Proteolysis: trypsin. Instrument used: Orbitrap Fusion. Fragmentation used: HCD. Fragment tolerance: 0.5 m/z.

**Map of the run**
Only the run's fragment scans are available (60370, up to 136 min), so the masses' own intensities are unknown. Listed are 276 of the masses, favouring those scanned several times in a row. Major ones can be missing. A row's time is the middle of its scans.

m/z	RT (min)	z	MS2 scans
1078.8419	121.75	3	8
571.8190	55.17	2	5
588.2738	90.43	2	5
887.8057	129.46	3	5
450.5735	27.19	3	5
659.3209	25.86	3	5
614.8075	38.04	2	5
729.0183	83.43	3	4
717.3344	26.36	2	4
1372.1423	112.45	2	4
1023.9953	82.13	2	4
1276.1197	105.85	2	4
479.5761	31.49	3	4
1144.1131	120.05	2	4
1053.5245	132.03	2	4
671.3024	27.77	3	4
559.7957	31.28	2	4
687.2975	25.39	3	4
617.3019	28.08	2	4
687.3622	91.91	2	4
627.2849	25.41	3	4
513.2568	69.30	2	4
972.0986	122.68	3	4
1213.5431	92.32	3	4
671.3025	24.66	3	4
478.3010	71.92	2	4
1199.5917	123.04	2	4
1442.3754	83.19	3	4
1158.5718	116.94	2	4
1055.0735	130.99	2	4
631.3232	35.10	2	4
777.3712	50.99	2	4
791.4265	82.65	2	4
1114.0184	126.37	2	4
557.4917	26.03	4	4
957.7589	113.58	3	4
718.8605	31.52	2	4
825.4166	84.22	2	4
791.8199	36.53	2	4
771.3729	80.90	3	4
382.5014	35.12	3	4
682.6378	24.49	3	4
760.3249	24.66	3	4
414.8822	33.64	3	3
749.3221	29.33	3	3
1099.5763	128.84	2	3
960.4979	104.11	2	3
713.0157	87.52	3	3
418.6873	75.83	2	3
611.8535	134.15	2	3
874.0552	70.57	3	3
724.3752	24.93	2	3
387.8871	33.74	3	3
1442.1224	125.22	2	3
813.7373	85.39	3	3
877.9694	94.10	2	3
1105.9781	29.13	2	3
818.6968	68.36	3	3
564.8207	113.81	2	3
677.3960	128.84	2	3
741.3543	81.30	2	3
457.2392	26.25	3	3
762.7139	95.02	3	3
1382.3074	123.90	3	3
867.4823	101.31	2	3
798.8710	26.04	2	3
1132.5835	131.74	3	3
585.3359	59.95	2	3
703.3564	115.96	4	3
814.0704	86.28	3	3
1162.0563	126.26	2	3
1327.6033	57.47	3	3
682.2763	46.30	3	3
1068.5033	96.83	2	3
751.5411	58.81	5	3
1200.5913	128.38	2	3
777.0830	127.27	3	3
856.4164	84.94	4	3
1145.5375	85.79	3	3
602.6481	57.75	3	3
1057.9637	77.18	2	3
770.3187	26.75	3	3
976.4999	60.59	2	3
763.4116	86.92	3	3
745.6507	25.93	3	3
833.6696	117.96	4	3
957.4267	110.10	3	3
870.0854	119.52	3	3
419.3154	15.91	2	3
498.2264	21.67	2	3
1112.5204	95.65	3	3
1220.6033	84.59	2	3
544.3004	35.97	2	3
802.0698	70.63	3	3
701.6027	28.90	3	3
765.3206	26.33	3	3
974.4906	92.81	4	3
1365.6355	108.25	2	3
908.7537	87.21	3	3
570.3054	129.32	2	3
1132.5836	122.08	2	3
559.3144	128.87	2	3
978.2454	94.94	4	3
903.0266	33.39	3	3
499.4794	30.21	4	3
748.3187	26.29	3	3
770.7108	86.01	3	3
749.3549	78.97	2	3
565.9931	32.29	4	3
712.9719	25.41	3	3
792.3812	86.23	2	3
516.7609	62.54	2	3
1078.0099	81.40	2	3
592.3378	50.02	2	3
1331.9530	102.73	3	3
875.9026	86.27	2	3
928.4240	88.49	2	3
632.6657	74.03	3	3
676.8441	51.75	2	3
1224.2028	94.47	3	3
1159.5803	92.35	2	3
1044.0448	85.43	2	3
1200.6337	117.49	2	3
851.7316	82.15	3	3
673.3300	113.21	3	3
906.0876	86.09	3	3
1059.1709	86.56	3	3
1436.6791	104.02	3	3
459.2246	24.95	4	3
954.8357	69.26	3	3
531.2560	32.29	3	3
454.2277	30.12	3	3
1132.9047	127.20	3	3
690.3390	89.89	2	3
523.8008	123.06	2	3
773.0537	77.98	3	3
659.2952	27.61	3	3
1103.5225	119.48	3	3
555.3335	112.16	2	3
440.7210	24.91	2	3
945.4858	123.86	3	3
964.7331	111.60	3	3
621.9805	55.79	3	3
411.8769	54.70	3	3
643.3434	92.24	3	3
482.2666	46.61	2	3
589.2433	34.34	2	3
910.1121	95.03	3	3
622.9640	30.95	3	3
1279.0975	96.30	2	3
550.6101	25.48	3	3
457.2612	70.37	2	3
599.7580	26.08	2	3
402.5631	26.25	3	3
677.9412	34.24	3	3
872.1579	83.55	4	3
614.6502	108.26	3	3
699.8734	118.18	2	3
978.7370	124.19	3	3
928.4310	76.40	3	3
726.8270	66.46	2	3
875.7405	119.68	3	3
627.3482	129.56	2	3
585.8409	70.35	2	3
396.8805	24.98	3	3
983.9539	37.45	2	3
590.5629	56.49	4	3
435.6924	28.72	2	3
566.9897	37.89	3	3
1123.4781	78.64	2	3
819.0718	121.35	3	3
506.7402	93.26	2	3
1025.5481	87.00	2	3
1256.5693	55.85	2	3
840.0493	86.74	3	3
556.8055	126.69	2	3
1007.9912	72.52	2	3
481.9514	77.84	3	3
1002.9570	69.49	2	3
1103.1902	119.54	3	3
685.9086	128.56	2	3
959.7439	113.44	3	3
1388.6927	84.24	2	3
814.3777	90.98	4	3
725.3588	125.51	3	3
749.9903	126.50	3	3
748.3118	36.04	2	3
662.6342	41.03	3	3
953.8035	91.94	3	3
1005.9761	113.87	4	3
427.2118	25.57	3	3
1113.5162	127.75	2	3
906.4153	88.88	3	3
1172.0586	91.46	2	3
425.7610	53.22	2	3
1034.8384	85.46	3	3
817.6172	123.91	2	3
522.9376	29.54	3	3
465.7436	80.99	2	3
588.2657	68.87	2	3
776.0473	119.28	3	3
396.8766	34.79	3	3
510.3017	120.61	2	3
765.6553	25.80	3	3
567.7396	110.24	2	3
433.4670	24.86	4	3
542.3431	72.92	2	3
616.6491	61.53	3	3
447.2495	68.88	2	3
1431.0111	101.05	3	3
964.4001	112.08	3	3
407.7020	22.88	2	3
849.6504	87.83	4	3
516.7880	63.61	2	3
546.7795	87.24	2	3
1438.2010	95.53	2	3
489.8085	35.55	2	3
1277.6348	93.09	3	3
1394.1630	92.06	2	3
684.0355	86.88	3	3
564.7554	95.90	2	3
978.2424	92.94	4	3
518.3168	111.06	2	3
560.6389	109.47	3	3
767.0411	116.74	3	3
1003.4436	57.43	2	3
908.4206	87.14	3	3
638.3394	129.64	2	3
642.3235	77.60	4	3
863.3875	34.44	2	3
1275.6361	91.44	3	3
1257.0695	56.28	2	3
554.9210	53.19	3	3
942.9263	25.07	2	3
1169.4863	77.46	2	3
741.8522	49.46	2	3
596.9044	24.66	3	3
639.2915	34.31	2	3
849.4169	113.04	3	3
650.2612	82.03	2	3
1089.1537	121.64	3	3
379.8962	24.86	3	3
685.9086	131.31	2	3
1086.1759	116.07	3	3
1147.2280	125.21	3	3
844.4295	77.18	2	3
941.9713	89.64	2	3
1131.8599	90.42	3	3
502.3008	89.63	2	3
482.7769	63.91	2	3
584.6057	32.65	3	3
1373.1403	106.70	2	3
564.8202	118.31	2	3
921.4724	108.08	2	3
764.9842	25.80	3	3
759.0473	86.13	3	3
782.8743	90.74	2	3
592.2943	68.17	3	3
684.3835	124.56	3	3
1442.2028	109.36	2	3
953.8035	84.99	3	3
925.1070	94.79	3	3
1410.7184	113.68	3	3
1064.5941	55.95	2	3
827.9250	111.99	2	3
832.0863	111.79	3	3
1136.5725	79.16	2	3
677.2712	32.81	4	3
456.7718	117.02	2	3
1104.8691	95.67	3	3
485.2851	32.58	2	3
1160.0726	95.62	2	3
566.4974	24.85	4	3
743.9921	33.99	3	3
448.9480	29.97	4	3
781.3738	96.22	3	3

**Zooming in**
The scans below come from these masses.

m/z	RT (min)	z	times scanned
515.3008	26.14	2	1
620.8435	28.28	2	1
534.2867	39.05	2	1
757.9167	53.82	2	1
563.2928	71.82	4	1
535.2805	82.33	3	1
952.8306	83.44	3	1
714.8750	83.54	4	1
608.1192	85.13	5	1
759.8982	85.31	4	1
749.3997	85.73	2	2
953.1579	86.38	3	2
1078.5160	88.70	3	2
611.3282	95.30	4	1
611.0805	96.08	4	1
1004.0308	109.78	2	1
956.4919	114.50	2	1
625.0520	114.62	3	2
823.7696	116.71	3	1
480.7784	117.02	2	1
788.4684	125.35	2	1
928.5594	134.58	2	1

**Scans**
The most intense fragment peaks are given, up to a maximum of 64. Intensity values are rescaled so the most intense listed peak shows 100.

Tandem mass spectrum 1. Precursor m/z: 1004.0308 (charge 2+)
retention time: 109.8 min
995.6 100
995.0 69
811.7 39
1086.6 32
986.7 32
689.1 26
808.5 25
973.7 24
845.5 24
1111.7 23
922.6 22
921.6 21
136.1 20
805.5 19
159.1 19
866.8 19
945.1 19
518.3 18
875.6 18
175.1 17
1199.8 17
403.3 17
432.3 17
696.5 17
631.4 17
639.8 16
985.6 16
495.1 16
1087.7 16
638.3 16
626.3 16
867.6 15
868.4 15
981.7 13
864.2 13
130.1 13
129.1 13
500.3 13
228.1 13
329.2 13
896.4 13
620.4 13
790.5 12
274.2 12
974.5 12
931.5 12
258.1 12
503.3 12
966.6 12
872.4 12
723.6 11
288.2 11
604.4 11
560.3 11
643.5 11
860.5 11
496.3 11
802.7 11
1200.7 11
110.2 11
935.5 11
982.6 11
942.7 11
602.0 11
Leading candidate: EQQHDGLLLQTILDEVR
Probability correct: 99%
Fragment assignments: 175.1 -> y1 +R; 274.2 -> y2 +V; 403.3 -> y3 +E; 518.3 -> y4 +D; 631.4 -> y5 +L; 845.5 -> y7 +TI; 973.7 -> y8 +Q; 1086.6 -> y9 +L; 1199.8 -> y10 +L; 811.7 -> y14++; 875.6 -> y15++ +Q; 258.1 -> b2 +EQ; 638.3 -> b5 +QHD; 808.5 -> b7 +GL; 921.6 -> b8 +L; 500.3 -> y4-H2O; 620.4 -> b5-H2O; 790.5 -> b7-H2O; 995.0 -> precursor-H2O++; 110.2 -> imm H; 974.5 -> y8 13C; 1087.7 -> y9 13C; 1200.7 -> y10 13C

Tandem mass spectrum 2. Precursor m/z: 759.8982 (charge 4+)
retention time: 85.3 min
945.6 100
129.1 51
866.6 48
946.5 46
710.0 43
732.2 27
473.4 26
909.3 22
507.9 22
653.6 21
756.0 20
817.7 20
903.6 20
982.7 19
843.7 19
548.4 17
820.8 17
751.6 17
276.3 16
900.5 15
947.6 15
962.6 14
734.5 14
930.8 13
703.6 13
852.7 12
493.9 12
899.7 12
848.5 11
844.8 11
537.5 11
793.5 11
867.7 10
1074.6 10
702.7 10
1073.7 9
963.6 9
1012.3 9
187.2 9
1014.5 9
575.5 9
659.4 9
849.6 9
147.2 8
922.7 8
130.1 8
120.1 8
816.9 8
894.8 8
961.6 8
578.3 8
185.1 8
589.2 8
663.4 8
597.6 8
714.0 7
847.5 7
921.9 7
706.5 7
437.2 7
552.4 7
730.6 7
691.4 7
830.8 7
Leading candidate: LAQQHIEGHYQVDPSLFKPNADFLLR
Probability correct: 99%
Fragment assignments: 548.4 -> y4; 663.4 -> y5 +D; 734.5 -> y6 +A; 848.5 -> y7 +N; 945.6 -> y8 +P; 473.4 -> y8++; 1073.7 -> y9 +K; 537.5 -> y9++; 816.9 -> y14++; 866.6 -> y15++ +V; 930.8 -> y16++ +Q; 1012.3 -> y17++ +Y; 185.1 -> b2 +LA; 578.3 -> b5 +QQH; 691.4 -> b6 +I; 1014.5 -> b9 +EGH; 507.9 -> b9++; 653.6 -> b11++ +YQ; 852.7 -> b15++; 982.7 -> b17++ +LF; 730.6 -> b19+++ +KP; 120.1 -> imm F; 946.5 -> y8 13C

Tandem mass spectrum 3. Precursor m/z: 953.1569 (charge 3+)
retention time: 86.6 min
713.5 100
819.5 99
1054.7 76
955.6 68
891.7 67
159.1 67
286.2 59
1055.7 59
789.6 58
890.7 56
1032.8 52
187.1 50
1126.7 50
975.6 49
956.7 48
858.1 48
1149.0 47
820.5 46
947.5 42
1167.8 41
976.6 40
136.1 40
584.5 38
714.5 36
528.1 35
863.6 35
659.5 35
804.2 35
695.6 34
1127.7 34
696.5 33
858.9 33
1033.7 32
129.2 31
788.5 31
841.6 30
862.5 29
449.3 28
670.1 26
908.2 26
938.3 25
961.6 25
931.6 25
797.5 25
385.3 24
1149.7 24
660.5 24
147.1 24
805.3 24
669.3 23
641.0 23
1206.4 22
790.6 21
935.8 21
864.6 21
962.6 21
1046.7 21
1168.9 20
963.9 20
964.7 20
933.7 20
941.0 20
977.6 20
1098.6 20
Leading candidate: SVVYICEHNTN[+0.9840]GAMGIIVNKPLENLK
Probability correct: 50%
Next best: SVVYICEHN[+0.9840]TNGAMGIIVNKPLENLK (confidence 35%)
Same sequence; the site is what is uncertain.
Fragment assignments (best match): 147.1 -> y1 +K; 713.5 -> y6; 841.6 -> y7 +K; 955.6 -> y8 +N; 1054.7 -> y9 +V; 528.1 -> y9++; 1167.8 -> y10 +I; 584.5 -> y10++; 641.0 -> y11++ +I; 963.9 -> y18++; 1032.8 -> y19++ +H; 1149.0 -> y21++ +CE; 804.2 -> y22+++ +I; 858.1 -> y23+++ +Y; 187.1 -> b2 +SV; 286.2 -> b3 +V; 449.3 -> b4 +Y; 931.6 -> b8; 695.6 -> b13++; 789.6 -> b15++ +MG; 129.2 -> y1-H2O; 1149.7 -> y10-H2O; 159.1 -> a2; 947.5 -> precursor-H2O+++; 136.1 -> imm Y; 714.5 -> y6 13C; 956.7 -> y8 13C; 1055.7 -> y9 13C; 1168.9 -> y10 13C

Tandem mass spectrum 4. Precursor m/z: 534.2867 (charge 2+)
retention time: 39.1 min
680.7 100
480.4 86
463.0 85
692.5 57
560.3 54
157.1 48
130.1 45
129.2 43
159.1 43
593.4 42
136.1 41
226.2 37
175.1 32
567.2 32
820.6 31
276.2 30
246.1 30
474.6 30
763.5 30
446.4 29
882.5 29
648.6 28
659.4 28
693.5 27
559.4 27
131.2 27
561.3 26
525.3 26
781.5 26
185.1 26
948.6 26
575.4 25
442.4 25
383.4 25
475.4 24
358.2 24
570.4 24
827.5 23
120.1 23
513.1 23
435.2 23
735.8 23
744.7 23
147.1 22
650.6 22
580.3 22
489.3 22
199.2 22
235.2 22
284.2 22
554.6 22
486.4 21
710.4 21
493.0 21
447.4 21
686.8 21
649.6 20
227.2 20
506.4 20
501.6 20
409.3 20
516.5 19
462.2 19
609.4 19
Leading candidate: GSCGAVLPHVK
Probability correct: 90%
Fragment assignments: 147.1 -> y1 +K; 246.1 -> y2 +V; 383.4 -> y3 +H; 480.4 -> y4 +P; 593.4 -> y5 +L; 692.5 -> y6 +V; 763.5 -> y7 +A; 820.6 -> y8 +G; 129.2 -> y1-H2O; 130.1 -> y1-NH3; 358.2 -> b5-H2O; 570.4 -> b7-H2O; 525.3 -> precursor-H2O++; 693.5 -> y6 13C

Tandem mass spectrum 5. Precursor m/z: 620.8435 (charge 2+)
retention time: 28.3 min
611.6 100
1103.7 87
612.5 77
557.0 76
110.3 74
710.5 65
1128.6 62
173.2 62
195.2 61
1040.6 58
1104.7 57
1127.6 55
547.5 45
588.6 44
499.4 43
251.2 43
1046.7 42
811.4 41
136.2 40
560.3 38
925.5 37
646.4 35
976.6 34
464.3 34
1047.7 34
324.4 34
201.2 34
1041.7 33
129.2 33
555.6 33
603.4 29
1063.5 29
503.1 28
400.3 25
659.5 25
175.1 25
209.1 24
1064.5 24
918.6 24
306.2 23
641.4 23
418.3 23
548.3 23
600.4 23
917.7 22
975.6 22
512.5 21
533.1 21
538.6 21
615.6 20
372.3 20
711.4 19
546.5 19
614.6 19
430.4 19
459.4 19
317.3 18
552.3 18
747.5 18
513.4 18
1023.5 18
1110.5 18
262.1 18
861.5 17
Leading candidate: HGEYLQIRPK
Probability correct: 99%
Fragment assignments: 400.3 -> y3 +RPK; 641.4 -> y5 +QI; 917.7 -> y7 +YL; 1046.7 -> y8 +E; 1103.7 -> y9 +G; 552.3 -> y9++; 195.2 -> b2 +HG; 324.4 -> b3 +E; 600.4 -> b5 +YL; 129.2 -> y1-H2O; 306.2 -> b3-H2O; 459.4 -> y7++ or a4; 136.2 -> imm Y; 1047.7 -> y8 13C; 1104.7 -> y9 13C

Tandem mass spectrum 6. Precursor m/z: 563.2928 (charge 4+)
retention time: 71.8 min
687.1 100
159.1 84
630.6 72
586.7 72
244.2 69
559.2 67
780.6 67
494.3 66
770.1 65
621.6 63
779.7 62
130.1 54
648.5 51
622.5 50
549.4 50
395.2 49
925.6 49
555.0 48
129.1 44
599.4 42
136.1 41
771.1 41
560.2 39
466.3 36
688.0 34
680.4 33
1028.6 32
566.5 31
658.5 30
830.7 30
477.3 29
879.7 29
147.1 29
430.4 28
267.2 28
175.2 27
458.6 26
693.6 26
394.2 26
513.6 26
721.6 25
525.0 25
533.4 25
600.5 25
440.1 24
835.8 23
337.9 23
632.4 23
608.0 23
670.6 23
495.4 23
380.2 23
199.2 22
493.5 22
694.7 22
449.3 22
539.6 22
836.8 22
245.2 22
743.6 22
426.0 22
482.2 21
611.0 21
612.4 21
Leading candidate: KEHVPTWLQNTHVYSWPK
Probability correct: 99%
Fragment assignments: 147.1 -> y1 +K; 244.2 -> y2 +P; 430.4 -> y3 +W; 680.4 -> y5 +YS; 566.5 -> y9++; 630.6 -> y10++ +Q; 687.1 -> y11++ +L; 830.7 -> y13++ +TW; 586.7 -> y14+++ +P; 395.2 -> b3 +KEH; 494.3 -> b4 +V; 608.0 -> b15+++; 129.1 -> y1-H2O; 477.3 -> b4-NH3; 458.6 -> y11+++ or y7++; 779.7 -> y6 or y12++; 559.2 -> precursor-H2O++++; 136.1 -> imm Y; 159.1 -> imm W; 495.4 -> b4 13C

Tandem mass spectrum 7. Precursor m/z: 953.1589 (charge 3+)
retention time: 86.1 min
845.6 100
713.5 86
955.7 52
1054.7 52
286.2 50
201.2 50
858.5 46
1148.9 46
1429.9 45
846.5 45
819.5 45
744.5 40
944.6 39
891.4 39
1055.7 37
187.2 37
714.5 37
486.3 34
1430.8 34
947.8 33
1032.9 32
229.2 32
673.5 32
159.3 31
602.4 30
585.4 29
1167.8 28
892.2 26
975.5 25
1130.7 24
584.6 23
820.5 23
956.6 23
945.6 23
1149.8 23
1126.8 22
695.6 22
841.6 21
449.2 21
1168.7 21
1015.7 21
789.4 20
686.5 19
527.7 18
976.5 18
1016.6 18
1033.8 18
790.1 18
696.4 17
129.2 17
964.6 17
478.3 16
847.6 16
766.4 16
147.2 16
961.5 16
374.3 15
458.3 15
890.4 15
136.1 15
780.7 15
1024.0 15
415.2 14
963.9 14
Leading candidate: SVVYICEHNTN[+0.9840]GAMGIIVNKPLENLK
Probability correct: 60%
Next best: SVVYICEHN[+0.9840]TNGAMGIIVNKPLENLK (confidence 15%)
Same sequence; the site is what is uncertain.
Fragment assignments (best match): 147.2 -> y1 +K; 374.3 -> y3 +NL; 713.5 -> y6 +PLE; 841.6 -> y7 +K; 955.7 -> y8 +N; 478.3 -> y8++; 1054.7 -> y9 +V; 1167.8 -> y10 +I; 584.6 -> y10++; 963.9 -> y18++; 1032.9 -> y19++ +H; 1148.9 -> y21++ +CE; 858.5 -> y23+++ +YI; 891.4 -> y24+++ +V; 187.2 -> b2 +SV; 286.2 -> b3 +V; 449.2 -> b4 +Y; 695.6 -> b13++; 789.4 -> b15++ +MG; 129.2 -> y1-H2O; 486.3 -> y4-NH3; 686.5 -> b13-H2O++; 159.3 -> a2; 766.4 -> a7 or y21+++; 136.1 -> imm Y; 714.5 -> y6 13C; 956.6 -> y8 13C; 1055.7 -> y9 13C; 1168.7 -> y10 13C

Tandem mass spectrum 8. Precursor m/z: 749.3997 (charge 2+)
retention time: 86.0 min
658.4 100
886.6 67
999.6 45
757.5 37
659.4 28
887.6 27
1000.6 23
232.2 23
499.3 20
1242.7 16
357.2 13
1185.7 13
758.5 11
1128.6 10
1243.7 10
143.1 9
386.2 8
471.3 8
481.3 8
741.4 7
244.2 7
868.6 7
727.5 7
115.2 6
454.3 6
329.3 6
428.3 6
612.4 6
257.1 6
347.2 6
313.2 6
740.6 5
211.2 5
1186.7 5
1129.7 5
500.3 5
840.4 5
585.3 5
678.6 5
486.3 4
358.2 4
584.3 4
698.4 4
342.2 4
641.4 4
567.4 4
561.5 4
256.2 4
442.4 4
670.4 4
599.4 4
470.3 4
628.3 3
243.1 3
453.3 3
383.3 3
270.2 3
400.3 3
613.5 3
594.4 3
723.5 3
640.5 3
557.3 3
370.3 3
Leading candidate: TAPSGFPLDLAQIAP
Probability correct: 98%
Fragment assignments: 428.3 -> y4; 499.3 -> y5 +A; 612.4 -> y6 +L; 727.5 -> y7 +D; 270.2 -> b3 +TAP; 357.2 -> b4 +S; 561.5 -> b6 +GF; 658.4 -> b7 +P; 886.6 -> b9 +LD; 999.6 -> b10 +L; 481.3 -> y5-H2O; 594.4 -> y6-H2O; 640.5 -> b7-H2O; 868.6 -> b9-H2O; 329.3 -> a4; 386.2 -> a5; 740.6 -> precursor-H2O++; 358.2 -> b4 13C; 500.3 -> y5 13C; 613.5 -> y6 13C; 659.4 -> b7 13C; 887.6 -> b9 13C; 1000.6 -> b10 13C

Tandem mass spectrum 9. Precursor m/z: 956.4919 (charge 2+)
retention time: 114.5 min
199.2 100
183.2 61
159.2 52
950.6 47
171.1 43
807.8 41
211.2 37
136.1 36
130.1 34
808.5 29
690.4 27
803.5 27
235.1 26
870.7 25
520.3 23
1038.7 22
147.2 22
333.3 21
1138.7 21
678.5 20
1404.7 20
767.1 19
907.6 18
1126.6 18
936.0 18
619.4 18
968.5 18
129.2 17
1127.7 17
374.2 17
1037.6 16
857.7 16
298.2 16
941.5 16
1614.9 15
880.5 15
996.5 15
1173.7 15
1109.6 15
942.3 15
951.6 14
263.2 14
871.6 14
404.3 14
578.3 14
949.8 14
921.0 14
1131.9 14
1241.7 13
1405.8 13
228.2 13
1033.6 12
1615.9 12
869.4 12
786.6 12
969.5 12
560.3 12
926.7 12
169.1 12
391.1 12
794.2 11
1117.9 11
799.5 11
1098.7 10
Leading candidate: VVVPIYCTSFLAVEEDK
Probability correct: 90%
Fragment assignments: 147.2 -> y1 +K; 391.1 -> y3 +ED; 520.3 -> y4 +E; 619.4 -> y5 +V; 690.4 -> y6 +A; 803.5 -> y7 +L; 950.6 -> y8 +F; 1037.6 -> y9 +S; 1138.7 -> y10 +T; 1241.7 -> y11 +C; 1404.7 -> y12 +Y; 1614.9 -> y14 +PI; 807.8 -> y14++; 857.7 -> y15++ +V; 199.2 -> b2 +VV; 298.2 -> b3 +V; 1109.6 -> b10; 129.2 -> y1-H2O; 130.1 -> y1-NH3; 374.2 -> y3-NH3; 171.1 -> a2; 136.1 -> imm Y; 951.6 -> y8 13C; 1405.8 -> y12 13C; 1615.9 -> y14 13C

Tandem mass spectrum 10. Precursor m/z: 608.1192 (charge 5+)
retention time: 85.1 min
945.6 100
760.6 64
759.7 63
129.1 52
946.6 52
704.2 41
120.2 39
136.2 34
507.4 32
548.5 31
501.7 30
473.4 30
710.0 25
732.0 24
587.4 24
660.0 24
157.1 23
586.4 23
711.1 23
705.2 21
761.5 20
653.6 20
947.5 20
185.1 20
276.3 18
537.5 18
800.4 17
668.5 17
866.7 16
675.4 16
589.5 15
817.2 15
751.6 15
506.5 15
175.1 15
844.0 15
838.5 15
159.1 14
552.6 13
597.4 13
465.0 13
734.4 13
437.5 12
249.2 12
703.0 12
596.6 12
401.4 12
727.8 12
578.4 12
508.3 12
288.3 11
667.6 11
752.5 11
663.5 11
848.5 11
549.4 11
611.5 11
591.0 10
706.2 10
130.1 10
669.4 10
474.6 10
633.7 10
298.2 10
The same neutral mass as scan 2, in a different charge state and at about the same time. Shared peaks include scan 2's y5, y6, y7, y8, y8++, y9++, y14++ and y15++.
Leading candidate: LAQQHIEGHYQVDPSLFKPNADFLLR
Probability correct: 99%
Fragment assignments: 175.1 -> y1 +R; 288.3 -> y2 +L; 401.4 -> y3 +L; 548.5 -> y4 +F; 663.5 -> y5 +D; 734.4 -> y6 +A; 848.5 -> y7 +N; 945.6 -> y8 +P; 473.4 -> y8++; 537.5 -> y9++ +K; 667.6 -> y11++ +LF; 759.7 -> y13++ +PS; 817.2 -> y14++ +D; 866.7 -> y15++ +V; 185.1 -> b2 +LA; 578.4 -> b5 +QQH; 589.5 -> b10++; 653.6 -> b11++ +Q; 703.0 -> b12++ +V; 760.6 -> b13++ +D; 120.2 -> imm F; 136.2 -> imm Y; 549.4 -> y4 13C; 946.6 -> y8 13C

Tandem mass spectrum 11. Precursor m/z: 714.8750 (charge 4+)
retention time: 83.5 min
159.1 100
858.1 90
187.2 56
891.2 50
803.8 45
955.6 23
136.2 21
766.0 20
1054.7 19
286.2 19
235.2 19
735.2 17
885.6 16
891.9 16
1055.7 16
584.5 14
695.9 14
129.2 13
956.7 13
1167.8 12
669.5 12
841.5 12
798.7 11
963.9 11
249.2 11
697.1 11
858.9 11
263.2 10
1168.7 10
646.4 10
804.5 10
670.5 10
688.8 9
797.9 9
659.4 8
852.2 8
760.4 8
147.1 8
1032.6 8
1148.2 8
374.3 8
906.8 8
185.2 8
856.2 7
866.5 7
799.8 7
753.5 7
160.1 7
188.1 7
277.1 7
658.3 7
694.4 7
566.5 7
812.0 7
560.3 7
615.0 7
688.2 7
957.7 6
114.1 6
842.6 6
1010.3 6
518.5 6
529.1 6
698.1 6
Leading candidate: SVVYICEHNTNGAMGIIVNKPLENLK
Probability correct: 90%
Fragment assignments: 147.1 -> y1 +K; 374.3 -> y3 +NL; 841.5 -> y7; 955.6 -> y8 +N; 1054.7 -> y9 +V; 1167.8 -> y10 +I; 584.5 -> y10++; 669.5 -> y12++ +GI; 735.2 -> y13++ +M; 856.2 -> y16++ +NGA; 906.8 -> y17++ +T; 963.9 -> y18++ +N; 688.8 -> y19+++ +H; 1148.2 -> y21++ +CE; 766.0 -> y21+++; 803.8 -> y22+++ +I; 858.1 -> y23+++ +Y; 891.2 -> y24+++ +V; 187.2 -> b2 +SV; 286.2 -> b3 +V; 659.4 -> b12++; 760.4 -> b14++ +AM; 129.2 -> y1-H2O; 159.1 -> a2; 136.2 -> imm Y; 842.6 -> y7 13C; 956.7 -> y8 13C; 1055.7 -> y9 13C; 1168.7 -> y10 13C

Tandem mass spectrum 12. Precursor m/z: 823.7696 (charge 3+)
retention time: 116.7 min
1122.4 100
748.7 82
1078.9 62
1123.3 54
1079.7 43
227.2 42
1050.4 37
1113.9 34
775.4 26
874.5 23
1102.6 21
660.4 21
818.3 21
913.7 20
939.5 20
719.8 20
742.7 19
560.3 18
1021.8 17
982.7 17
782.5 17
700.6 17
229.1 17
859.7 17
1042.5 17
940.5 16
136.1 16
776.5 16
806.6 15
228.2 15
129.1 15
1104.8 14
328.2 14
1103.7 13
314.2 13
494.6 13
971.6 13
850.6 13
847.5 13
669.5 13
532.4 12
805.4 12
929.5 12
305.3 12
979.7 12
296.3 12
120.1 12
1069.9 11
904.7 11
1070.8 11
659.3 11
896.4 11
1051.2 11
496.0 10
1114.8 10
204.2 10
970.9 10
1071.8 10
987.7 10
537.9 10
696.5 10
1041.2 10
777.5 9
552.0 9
Leading candidate: (fo)-VVSGGTDNHLFLVDLVDKNLTGK
Probability correct: 85%
Fragment assignments: 204.2 -> y2 +GK; 305.3 -> y3 +T; 532.4 -> y5 +NL; 660.4 -> y6 +K; 775.4 -> y7 +D; 874.5 -> y8 +V; 987.7 -> y9 +L; 494.6 -> y9++; 1102.6 -> y10 +D; 552.0 -> y10++; 913.7 -> y16++; 1021.8 -> y18++ +TD; 1050.4 -> y19++ +G; 1078.9 -> y20++ +G; 1122.4 -> y21++ +S; 748.7 -> y21+++; 227.2 -> b2 +(fo)-VV; 314.2 -> b3 +S; 129.1 -> y1-H2O; 120.1 -> imm F; 776.5 -> y7 13C; 1103.7 -> y10 13C

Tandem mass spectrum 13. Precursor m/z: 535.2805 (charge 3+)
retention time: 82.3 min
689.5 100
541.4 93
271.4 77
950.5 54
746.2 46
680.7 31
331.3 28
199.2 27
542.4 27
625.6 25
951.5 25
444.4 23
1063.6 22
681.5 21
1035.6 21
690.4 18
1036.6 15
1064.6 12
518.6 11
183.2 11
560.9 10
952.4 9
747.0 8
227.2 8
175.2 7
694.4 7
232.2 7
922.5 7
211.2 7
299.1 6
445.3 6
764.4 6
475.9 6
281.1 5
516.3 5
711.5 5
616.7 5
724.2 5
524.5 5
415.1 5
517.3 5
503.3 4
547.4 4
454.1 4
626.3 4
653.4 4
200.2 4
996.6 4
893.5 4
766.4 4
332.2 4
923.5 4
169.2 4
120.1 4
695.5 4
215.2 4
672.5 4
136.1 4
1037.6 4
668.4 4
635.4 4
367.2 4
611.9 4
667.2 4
Leading candidate: LLQEEEEGLPLVGR with a sodium ion in place of a proton (+21.982 Da); the site is not settled
Probability correct: 90%
Fragment assignments: 175.2 -> y1 +R; 232.2 -> y2 +G; 331.3 -> y3 +V; 444.4 -> y4 +L; 541.4 -> y5 +P; 271.4 -> y5++; 711.5 -> y7 +GL; 560.9 -> y10++ +E(na)EE; 625.6 -> y11++ +E; 689.5 -> y12++ +Q; 746.2 -> y13++ +L; 227.2 -> b2 +LL; 635.4 -> b5 +QEE(na); 764.4 -> b6 +E; 893.5 -> b7 +E; 950.5 -> b8 +G; 475.9 -> b8++; 1063.6 -> b9 +L; 215.2 -> y2-NH3; 694.4 -> y7-NH3; 199.2 -> a2; 1035.6 -> a9; 445.3 -> y4 13C; 542.4 -> y5 13C; 695.5 -> y7-NH3 13C; 951.5 -> b8 13C; 1064.6 -> b9 13C

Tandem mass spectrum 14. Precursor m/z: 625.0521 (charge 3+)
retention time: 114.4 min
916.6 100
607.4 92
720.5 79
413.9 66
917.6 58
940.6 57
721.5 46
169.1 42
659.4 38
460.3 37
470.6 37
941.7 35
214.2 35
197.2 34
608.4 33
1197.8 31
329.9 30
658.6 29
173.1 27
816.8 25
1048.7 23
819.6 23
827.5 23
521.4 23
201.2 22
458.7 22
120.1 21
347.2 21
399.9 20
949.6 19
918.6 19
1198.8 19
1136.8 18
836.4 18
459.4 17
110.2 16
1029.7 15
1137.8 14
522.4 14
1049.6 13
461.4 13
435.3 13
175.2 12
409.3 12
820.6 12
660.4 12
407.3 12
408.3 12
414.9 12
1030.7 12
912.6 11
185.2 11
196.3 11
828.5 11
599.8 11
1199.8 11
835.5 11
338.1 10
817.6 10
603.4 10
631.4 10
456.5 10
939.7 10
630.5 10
Leading candidate: QLLALHPALPVLFLTAR
Probability correct: 99%
Fragment assignments: 175.2 -> y1 +R; 347.2 -> y3 +TA; 460.3 -> y4 +L; 607.4 -> y5 +F; 720.5 -> y6 +L; 819.6 -> y7 +V; 916.6 -> y8 +P; 458.7 -> y8++; 1029.7 -> y9 +L; 1197.8 -> y11 +PA; 599.8 -> y11++; 816.8 -> y15++; 409.3 -> b4-NH3; 521.4 -> b5-H2O; 413.9 -> b8-H2O++; 470.6 -> b9-H2O++; 1136.8 -> b11-NH3; 214.2 -> a2; 110.2 -> imm H; 120.1 -> imm F; 461.4 -> y4 13C; 608.4 -> y5 13C; 721.5 -> y6 13C; 820.6 -> y7 13C; 917.6 -> y8 13C; 1030.7 -> y9 13C; 1137.8 -> b11-NH3 13C; 1198.8 -> y11 13C

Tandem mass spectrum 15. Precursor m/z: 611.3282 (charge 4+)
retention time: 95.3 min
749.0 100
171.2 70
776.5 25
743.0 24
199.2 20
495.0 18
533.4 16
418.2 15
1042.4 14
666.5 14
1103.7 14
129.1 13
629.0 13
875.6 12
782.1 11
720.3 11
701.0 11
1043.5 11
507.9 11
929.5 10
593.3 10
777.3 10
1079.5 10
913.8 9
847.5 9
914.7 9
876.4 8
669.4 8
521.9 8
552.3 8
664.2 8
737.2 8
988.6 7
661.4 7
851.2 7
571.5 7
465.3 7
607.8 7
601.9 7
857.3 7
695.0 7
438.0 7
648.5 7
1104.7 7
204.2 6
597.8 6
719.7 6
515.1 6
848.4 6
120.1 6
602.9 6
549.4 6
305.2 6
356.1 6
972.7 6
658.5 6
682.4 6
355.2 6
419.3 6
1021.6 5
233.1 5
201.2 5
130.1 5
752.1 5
Relative to scan 12, this peptide measures about 27.00 Da lighter. The peaks in common include that scan's y2, y3, y9++, y10++ and y21+++.
Leading candidate: VVSGGTDNHLFLVDLVDKN(deam)LTGK
Probability correct: 98%
Fragment assignments: 204.2 -> y2 +GK; 305.2 -> y3 +T; 418.2 -> y4 +L; 533.4 -> y5 +N(deam); 661.4 -> y6 +K; 776.5 -> y7 +D; 875.6 -> y8 +V; 988.6 -> y9 +L; 495.0 -> y9++; 1103.7 -> y10 +D; 552.3 -> y10++; 601.9 -> y11++ +V; 658.5 -> y12++ +L; 857.3 -> y15++ +HLF; 701.0 -> y19+++; 1079.5 -> y20++ +G; 749.0 -> y21+++ +S; 782.1 -> y22+++ +V; 199.2 -> b2 +VV; 129.1 -> y1-H2O; 171.2 -> a2; 120.1 -> imm F; 419.3 -> y4 13C; 777.3 -> y7 13C; 876.4 -> y8 13C; 1104.7 -> y10 13C

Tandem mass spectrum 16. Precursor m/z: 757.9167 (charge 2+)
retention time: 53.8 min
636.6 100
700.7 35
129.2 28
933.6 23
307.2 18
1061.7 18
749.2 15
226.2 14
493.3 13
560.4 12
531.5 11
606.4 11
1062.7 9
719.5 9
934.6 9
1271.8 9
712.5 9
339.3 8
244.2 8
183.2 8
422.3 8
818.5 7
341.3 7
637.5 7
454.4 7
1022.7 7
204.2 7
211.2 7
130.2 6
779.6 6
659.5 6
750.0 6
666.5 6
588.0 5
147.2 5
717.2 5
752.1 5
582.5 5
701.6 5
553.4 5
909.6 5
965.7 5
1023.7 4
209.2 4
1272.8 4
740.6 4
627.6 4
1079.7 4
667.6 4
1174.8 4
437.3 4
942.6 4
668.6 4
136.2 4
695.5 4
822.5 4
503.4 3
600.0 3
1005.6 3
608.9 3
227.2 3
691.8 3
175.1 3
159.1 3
Leading candidate: DKPLKDVIIADCGK
Probability correct: 90%
Fragment assignments: 147.2 -> y1 +K; 204.2 -> y2 +G; 307.2 -> y3 +C; 422.3 -> y4 +D; 493.3 -> y5 +A; 606.4 -> y6 +I; 719.5 -> y7 +I; 818.5 -> y8 +V; 933.6 -> y9 +D; 1061.7 -> y10 +K; 531.5 -> y10++; 1174.8 -> y11 +L; 588.0 -> y11++; 1271.8 -> y12 +P; 636.6 -> y12++; 700.7 -> y13++ +K; 244.2 -> b2 +DK; 341.3 -> b3 +P; 454.4 -> b4 +L; 582.5 -> b5 +K; 909.6 -> b8 +DVI; 1022.7 -> b9 +I; 129.2 -> y1-H2O; 226.2 -> b2-H2O; 437.3 -> b4-NH3; 779.6 -> b7-NH3; 749.2 -> precursor-H2O++; 934.6 -> y9 13C; 1023.7 -> b9 13C; 1062.7 -> y10 13C; 1272.8 -> y12 13C

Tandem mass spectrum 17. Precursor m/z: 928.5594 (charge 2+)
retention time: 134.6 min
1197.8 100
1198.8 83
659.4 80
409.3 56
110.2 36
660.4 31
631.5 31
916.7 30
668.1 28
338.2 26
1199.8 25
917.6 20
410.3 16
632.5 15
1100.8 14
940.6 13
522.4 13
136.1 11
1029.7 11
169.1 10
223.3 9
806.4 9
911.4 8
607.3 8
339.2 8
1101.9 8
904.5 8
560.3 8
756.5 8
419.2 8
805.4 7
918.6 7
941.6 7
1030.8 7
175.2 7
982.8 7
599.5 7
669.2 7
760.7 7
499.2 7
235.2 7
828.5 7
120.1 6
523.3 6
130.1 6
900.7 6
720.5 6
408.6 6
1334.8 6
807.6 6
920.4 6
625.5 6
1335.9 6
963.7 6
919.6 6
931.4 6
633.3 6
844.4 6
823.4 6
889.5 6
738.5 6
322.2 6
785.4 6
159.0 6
Against scan 14, the neutral mass is about 17.03 Da lighter. Recurring here: scan 14's y1, y5, y6, y8, y9, y11 and y11++.
Leading candidate: (pyro)-QLLALHPALPVLFLTAR
Probability correct: 99%
Fragment assignments: 175.2 -> y1 +R; 607.3 -> y5; 720.5 -> y6 +L; 916.7 -> y8 +PV; 1029.7 -> y9 +L; 1100.8 -> y10 +A; 1197.8 -> y11 +P; 599.5 -> y11++; 1334.8 -> y12 +H; 668.1 -> y12++; 338.2 -> b3 +(pyro)-QLL; 409.3 -> b4 +A; 522.4 -> b5 +L; 659.4 -> b6 +H; 756.5 -> b7 +P; 940.6 -> b9 +AL; 625.5 -> b12++ +PVL; 738.5 -> b7-H2O; 631.5 -> a6; 110.2 -> imm H; 120.1 -> imm F; 410.3 -> b4 13C; 660.4 -> b6 13C; 917.6 -> y8 13C; 941.6 -> b9 13C; 1030.8 -> y9 13C; 1101.9 -> y10 13C; 1198.8 -> y11 13C; 1335.9 -> y12 13C

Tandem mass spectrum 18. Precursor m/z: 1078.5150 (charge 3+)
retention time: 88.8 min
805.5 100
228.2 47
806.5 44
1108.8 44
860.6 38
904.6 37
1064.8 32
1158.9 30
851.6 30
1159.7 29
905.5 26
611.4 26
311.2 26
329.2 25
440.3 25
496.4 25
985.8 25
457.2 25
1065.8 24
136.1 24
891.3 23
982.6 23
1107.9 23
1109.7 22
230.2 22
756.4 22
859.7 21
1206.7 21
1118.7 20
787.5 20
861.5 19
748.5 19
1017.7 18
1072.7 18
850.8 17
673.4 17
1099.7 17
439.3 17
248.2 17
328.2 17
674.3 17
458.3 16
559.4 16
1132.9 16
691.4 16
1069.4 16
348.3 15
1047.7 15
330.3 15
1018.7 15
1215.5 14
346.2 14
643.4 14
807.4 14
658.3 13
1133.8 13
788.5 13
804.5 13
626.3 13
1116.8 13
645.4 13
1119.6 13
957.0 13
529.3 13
Leading candidate: no confident match

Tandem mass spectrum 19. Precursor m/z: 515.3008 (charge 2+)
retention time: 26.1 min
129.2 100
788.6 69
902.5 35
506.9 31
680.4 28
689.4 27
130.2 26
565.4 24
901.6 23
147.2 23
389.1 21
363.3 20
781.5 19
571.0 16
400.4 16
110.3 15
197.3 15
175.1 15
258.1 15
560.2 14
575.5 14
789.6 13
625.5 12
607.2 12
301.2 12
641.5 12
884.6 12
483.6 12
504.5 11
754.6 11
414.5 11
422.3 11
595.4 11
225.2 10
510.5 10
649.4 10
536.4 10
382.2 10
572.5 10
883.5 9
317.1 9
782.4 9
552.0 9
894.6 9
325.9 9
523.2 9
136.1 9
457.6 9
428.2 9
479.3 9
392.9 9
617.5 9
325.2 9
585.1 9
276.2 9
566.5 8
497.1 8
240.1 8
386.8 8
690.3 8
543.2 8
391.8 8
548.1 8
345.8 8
Leading candidate: KLVNADIEK
Probability correct: 50%
Next best: KLVNADLEK (confidence 50%)
The I/L forms fit the peaks equally well.
Fragment assignments (best match): 147.2 -> y1 +K; 276.2 -> y2 +E; 504.5 -> y4 +DI; 575.5 -> y5 +A; 689.4 -> y6 +N; 788.6 -> y7 +V; 901.6 -> y8 +L; 641.5 -> b6; 754.6 -> b7 +I; 129.2 -> y1-H2O; 884.6 -> y8-NH3; 690.3 -> y6 13C; 789.6 -> y7 13C

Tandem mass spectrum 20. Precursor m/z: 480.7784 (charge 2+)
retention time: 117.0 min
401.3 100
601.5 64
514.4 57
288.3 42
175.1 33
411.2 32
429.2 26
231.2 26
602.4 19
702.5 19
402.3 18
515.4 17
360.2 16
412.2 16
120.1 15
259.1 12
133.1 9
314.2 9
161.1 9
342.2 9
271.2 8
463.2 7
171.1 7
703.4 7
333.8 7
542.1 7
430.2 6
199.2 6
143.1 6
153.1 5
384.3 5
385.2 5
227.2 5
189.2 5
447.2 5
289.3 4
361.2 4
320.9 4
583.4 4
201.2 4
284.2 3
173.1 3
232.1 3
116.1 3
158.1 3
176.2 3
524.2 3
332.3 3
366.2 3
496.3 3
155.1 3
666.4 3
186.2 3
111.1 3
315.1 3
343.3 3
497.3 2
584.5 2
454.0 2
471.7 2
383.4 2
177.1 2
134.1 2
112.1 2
Leading candidate: (pyro)-QFTSLLLR
Probability correct: 99%
Fragment assignments: 175.1 -> y1 +R; 288.3 -> y2 +L; 401.3 -> y3 +L; 514.4 -> y4 +L; 601.5 -> y5 +S; 702.5 -> y6 +T; 259.1 -> b2 +(pyro)-QF; 360.2 -> b3 +T; 447.2 -> b4 +S; 158.1 -> y1-NH3; 271.2 -> y2-NH3; 383.4 -> y3-H2O; 384.3 -> y3-NH3; 583.4 -> y5-H2O; 342.2 -> b3-H2O; 429.2 -> b4-H2O; 231.2 -> a2; 332.3 -> a3; 120.1 -> imm F; 361.2 -> b3 13C; 402.3 -> y3 13C; 515.4 -> y4 13C; 602.4 -> y5 13C; 703.4 -> y6 13C

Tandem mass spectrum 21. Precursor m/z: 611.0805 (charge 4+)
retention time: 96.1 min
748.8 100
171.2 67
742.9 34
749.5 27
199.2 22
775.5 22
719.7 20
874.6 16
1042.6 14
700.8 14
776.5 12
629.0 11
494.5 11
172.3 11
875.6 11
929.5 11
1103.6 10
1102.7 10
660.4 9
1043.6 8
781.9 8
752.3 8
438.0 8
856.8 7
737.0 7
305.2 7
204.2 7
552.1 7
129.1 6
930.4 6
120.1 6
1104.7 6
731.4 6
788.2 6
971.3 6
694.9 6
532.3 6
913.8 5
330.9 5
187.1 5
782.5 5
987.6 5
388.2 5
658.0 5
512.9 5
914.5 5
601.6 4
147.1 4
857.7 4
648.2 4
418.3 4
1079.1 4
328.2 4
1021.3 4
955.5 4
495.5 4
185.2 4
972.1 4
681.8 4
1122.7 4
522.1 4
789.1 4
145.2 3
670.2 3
Compared with scan 15, this peptide measures about 0.99 Da lighter. Recurring here: scan 15's y2, y3, y4, y9++, y11++, y12++, y19+++ and y21+++.
Leading candidate: VVSGGTDNHLFLVDLVDKNLTGK
Probability correct: 99%
Fragment assignments: 147.1 -> y1 +K; 204.2 -> y2 +G; 305.2 -> y3 +T; 418.3 -> y4 +L; 532.3 -> y5 +N; 660.4 -> y6 +K; 330.9 -> y6++; 775.5 -> y7 +D; 388.2 -> y7++; 874.6 -> y8 +V; 987.6 -> y9 +L; 494.5 -> y9++; 1102.7 -> y10 +D; 601.6 -> y11++ +V; 658.0 -> y12++ +L; 731.4 -> y13++ +F; 788.2 -> y14++ +L; 856.8 -> y15++ +H; 971.3 -> y17++ +DN; 700.8 -> y19+++ +GT; 748.8 -> y21+++ +SG; 199.2 -> b2 +VV; 955.5 -> b18++; 187.1 -> y2-NH3; 171.2 -> a2; 719.7 -> y20+++ or b14-NH3++; 742.9 -> y21-H2O+++ or y21-NH3+++; 120.1 -> imm F; 776.5 -> y7 13C; 875.6 -> y8 13C

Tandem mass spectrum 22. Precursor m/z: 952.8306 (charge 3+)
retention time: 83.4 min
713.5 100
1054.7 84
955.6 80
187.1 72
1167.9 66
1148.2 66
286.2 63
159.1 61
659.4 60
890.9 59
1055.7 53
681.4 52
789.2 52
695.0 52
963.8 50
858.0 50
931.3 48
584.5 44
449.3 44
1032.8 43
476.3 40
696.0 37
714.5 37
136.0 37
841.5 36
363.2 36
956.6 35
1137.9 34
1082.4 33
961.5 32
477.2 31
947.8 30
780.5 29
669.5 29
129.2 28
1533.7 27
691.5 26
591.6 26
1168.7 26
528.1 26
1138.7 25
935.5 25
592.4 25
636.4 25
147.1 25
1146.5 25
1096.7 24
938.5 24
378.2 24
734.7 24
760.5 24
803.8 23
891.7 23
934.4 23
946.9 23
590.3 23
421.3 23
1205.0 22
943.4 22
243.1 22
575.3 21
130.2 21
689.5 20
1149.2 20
The same neutral mass as scan 11, in a different charge state and at about the same time. Recurring here: scan 11's y10++, y12++, y13++, y18++, y21++, y22+++, y23+++ and y24+++.
Leading candidate: SVVYICEHNTNGAMGIIVNKPLENLK
Probability correct: 90%
Fragment assignments: 147.1 -> y1 +K; 713.5 -> y6; 841.5 -> y7 +K; 955.6 -> y8 +N; 1054.7 -> y9 +V; 528.1 -> y9++; 1167.9 -> y10 +I; 584.5 -> y10++; 669.5 -> y12++ +GI; 734.7 -> y13++ +M; 963.8 -> y18++; 1096.7 -> y20++ +EH; 1148.2 -> y21++ +C; 1205.0 -> y22++ +I; 803.8 -> y22+++; 858.0 -> y23+++ +Y; 890.9 -> y24+++ +V; 187.1 -> b2 +SV; 286.2 -> b3 +V; 449.3 -> b4 +Y; 1146.5 -> b10; 659.4 -> b12++ +NG; 695.0 -> b13++ +A; 760.5 -> b14++ +M; 789.2 -> b15++ +G; 129.2 -> y1-H2O; 938.5 -> y8-NH3; 159.1 -> a2; 243.1 -> y2-NH3 or y4-H2O++; 421.3 -> y7++ or a4; 946.9 -> precursor-H2O+++; 136.0 -> imm Y; 714.5 -> y6 13C; 956.6 -> y8 13C; 1055.7 -> y9 13C; 1168.7 -> y10 13C

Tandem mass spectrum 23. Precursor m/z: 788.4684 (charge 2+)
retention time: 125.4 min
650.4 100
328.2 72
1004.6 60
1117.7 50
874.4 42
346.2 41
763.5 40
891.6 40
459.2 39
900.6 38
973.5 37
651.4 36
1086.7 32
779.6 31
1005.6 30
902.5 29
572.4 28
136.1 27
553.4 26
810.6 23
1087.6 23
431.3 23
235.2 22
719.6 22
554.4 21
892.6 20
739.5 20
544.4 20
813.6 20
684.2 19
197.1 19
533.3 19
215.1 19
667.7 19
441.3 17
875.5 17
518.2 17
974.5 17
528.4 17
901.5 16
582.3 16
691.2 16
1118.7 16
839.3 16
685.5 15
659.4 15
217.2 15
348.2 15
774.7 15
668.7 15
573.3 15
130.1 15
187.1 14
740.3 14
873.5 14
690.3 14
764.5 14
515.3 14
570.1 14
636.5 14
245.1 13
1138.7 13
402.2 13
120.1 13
Leading candidate: LTMLLLQLPHIGQV
Probability correct: 99%
Fragment assignments: 553.4 -> y5; 650.4 -> y6 +P; 763.5 -> y7 +L; 891.6 -> y8 +Q; 1004.6 -> y9 +L; 1117.7 -> y10 +L; 215.1 -> b2 +LT; 346.2 -> b3 +M; 459.2 -> b4 +L; 572.4 -> b5 +L; 685.5 -> b6 +L; 813.6 -> b7 +Q; 197.1 -> b2-H2O; 328.2 -> b3-H2O; 441.3 -> b4-H2O; 431.3 -> a4; 544.4 -> a5; 779.6 -> precursor-H2O++; 651.4 -> y6 13C; 764.5 -> y7 13C; 892.6 -> y8 13C; 1118.7 -> y10 13C

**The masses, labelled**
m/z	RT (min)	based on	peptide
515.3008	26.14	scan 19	KLVNADIEK (I or L uncertain)
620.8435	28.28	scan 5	HGEYLQIRPK
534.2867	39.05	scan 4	GSCGAVLPHVK
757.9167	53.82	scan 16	DKPLKDVIIADCGK
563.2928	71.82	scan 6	KEHVPTWLQNTHVYSWPK
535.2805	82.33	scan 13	LLQEEEEGLPLVGR, carrying a sodium ion in place of a proton (+21.982 Da) at an undetermined site
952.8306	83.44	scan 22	SVVYICEHNTNGAMGIIVNKPLENLK
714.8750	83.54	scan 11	SVVYICEHNTNGAMGIIVNKPLENLK
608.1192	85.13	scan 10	LAQQHIEGHYQVDPSLFKPNADFLLR
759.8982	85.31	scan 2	LAQQHIEGHYQVDPSLFKPNADFLLR
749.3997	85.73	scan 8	TAPSGFPLDLAQIAP
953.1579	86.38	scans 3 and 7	SVVYICEHNTN[+0.9840]GAMGIIVNKPLENLK (uncertain)
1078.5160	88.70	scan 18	unlabelled
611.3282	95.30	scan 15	VVSGGTDNHLFLVDLVDKN(deam)LTGK
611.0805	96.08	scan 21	VVSGGTDNHLFLVDLVDKNLTGK
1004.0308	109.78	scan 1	EQQHDGLLLQTILDEVR
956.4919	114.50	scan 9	VVVPIYCTSFLAVEEDK
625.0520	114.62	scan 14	QLLALHPALPVLFLTAR
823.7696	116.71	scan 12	(fo)-VVSGGTDNHLFLVDLVDKNLTGK
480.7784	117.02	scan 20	(pyro)-QFTSLLLR
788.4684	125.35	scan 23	LTMLLLQLPHIGQV
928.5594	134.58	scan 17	(pyro)-QLLALHPALPVLFLTAR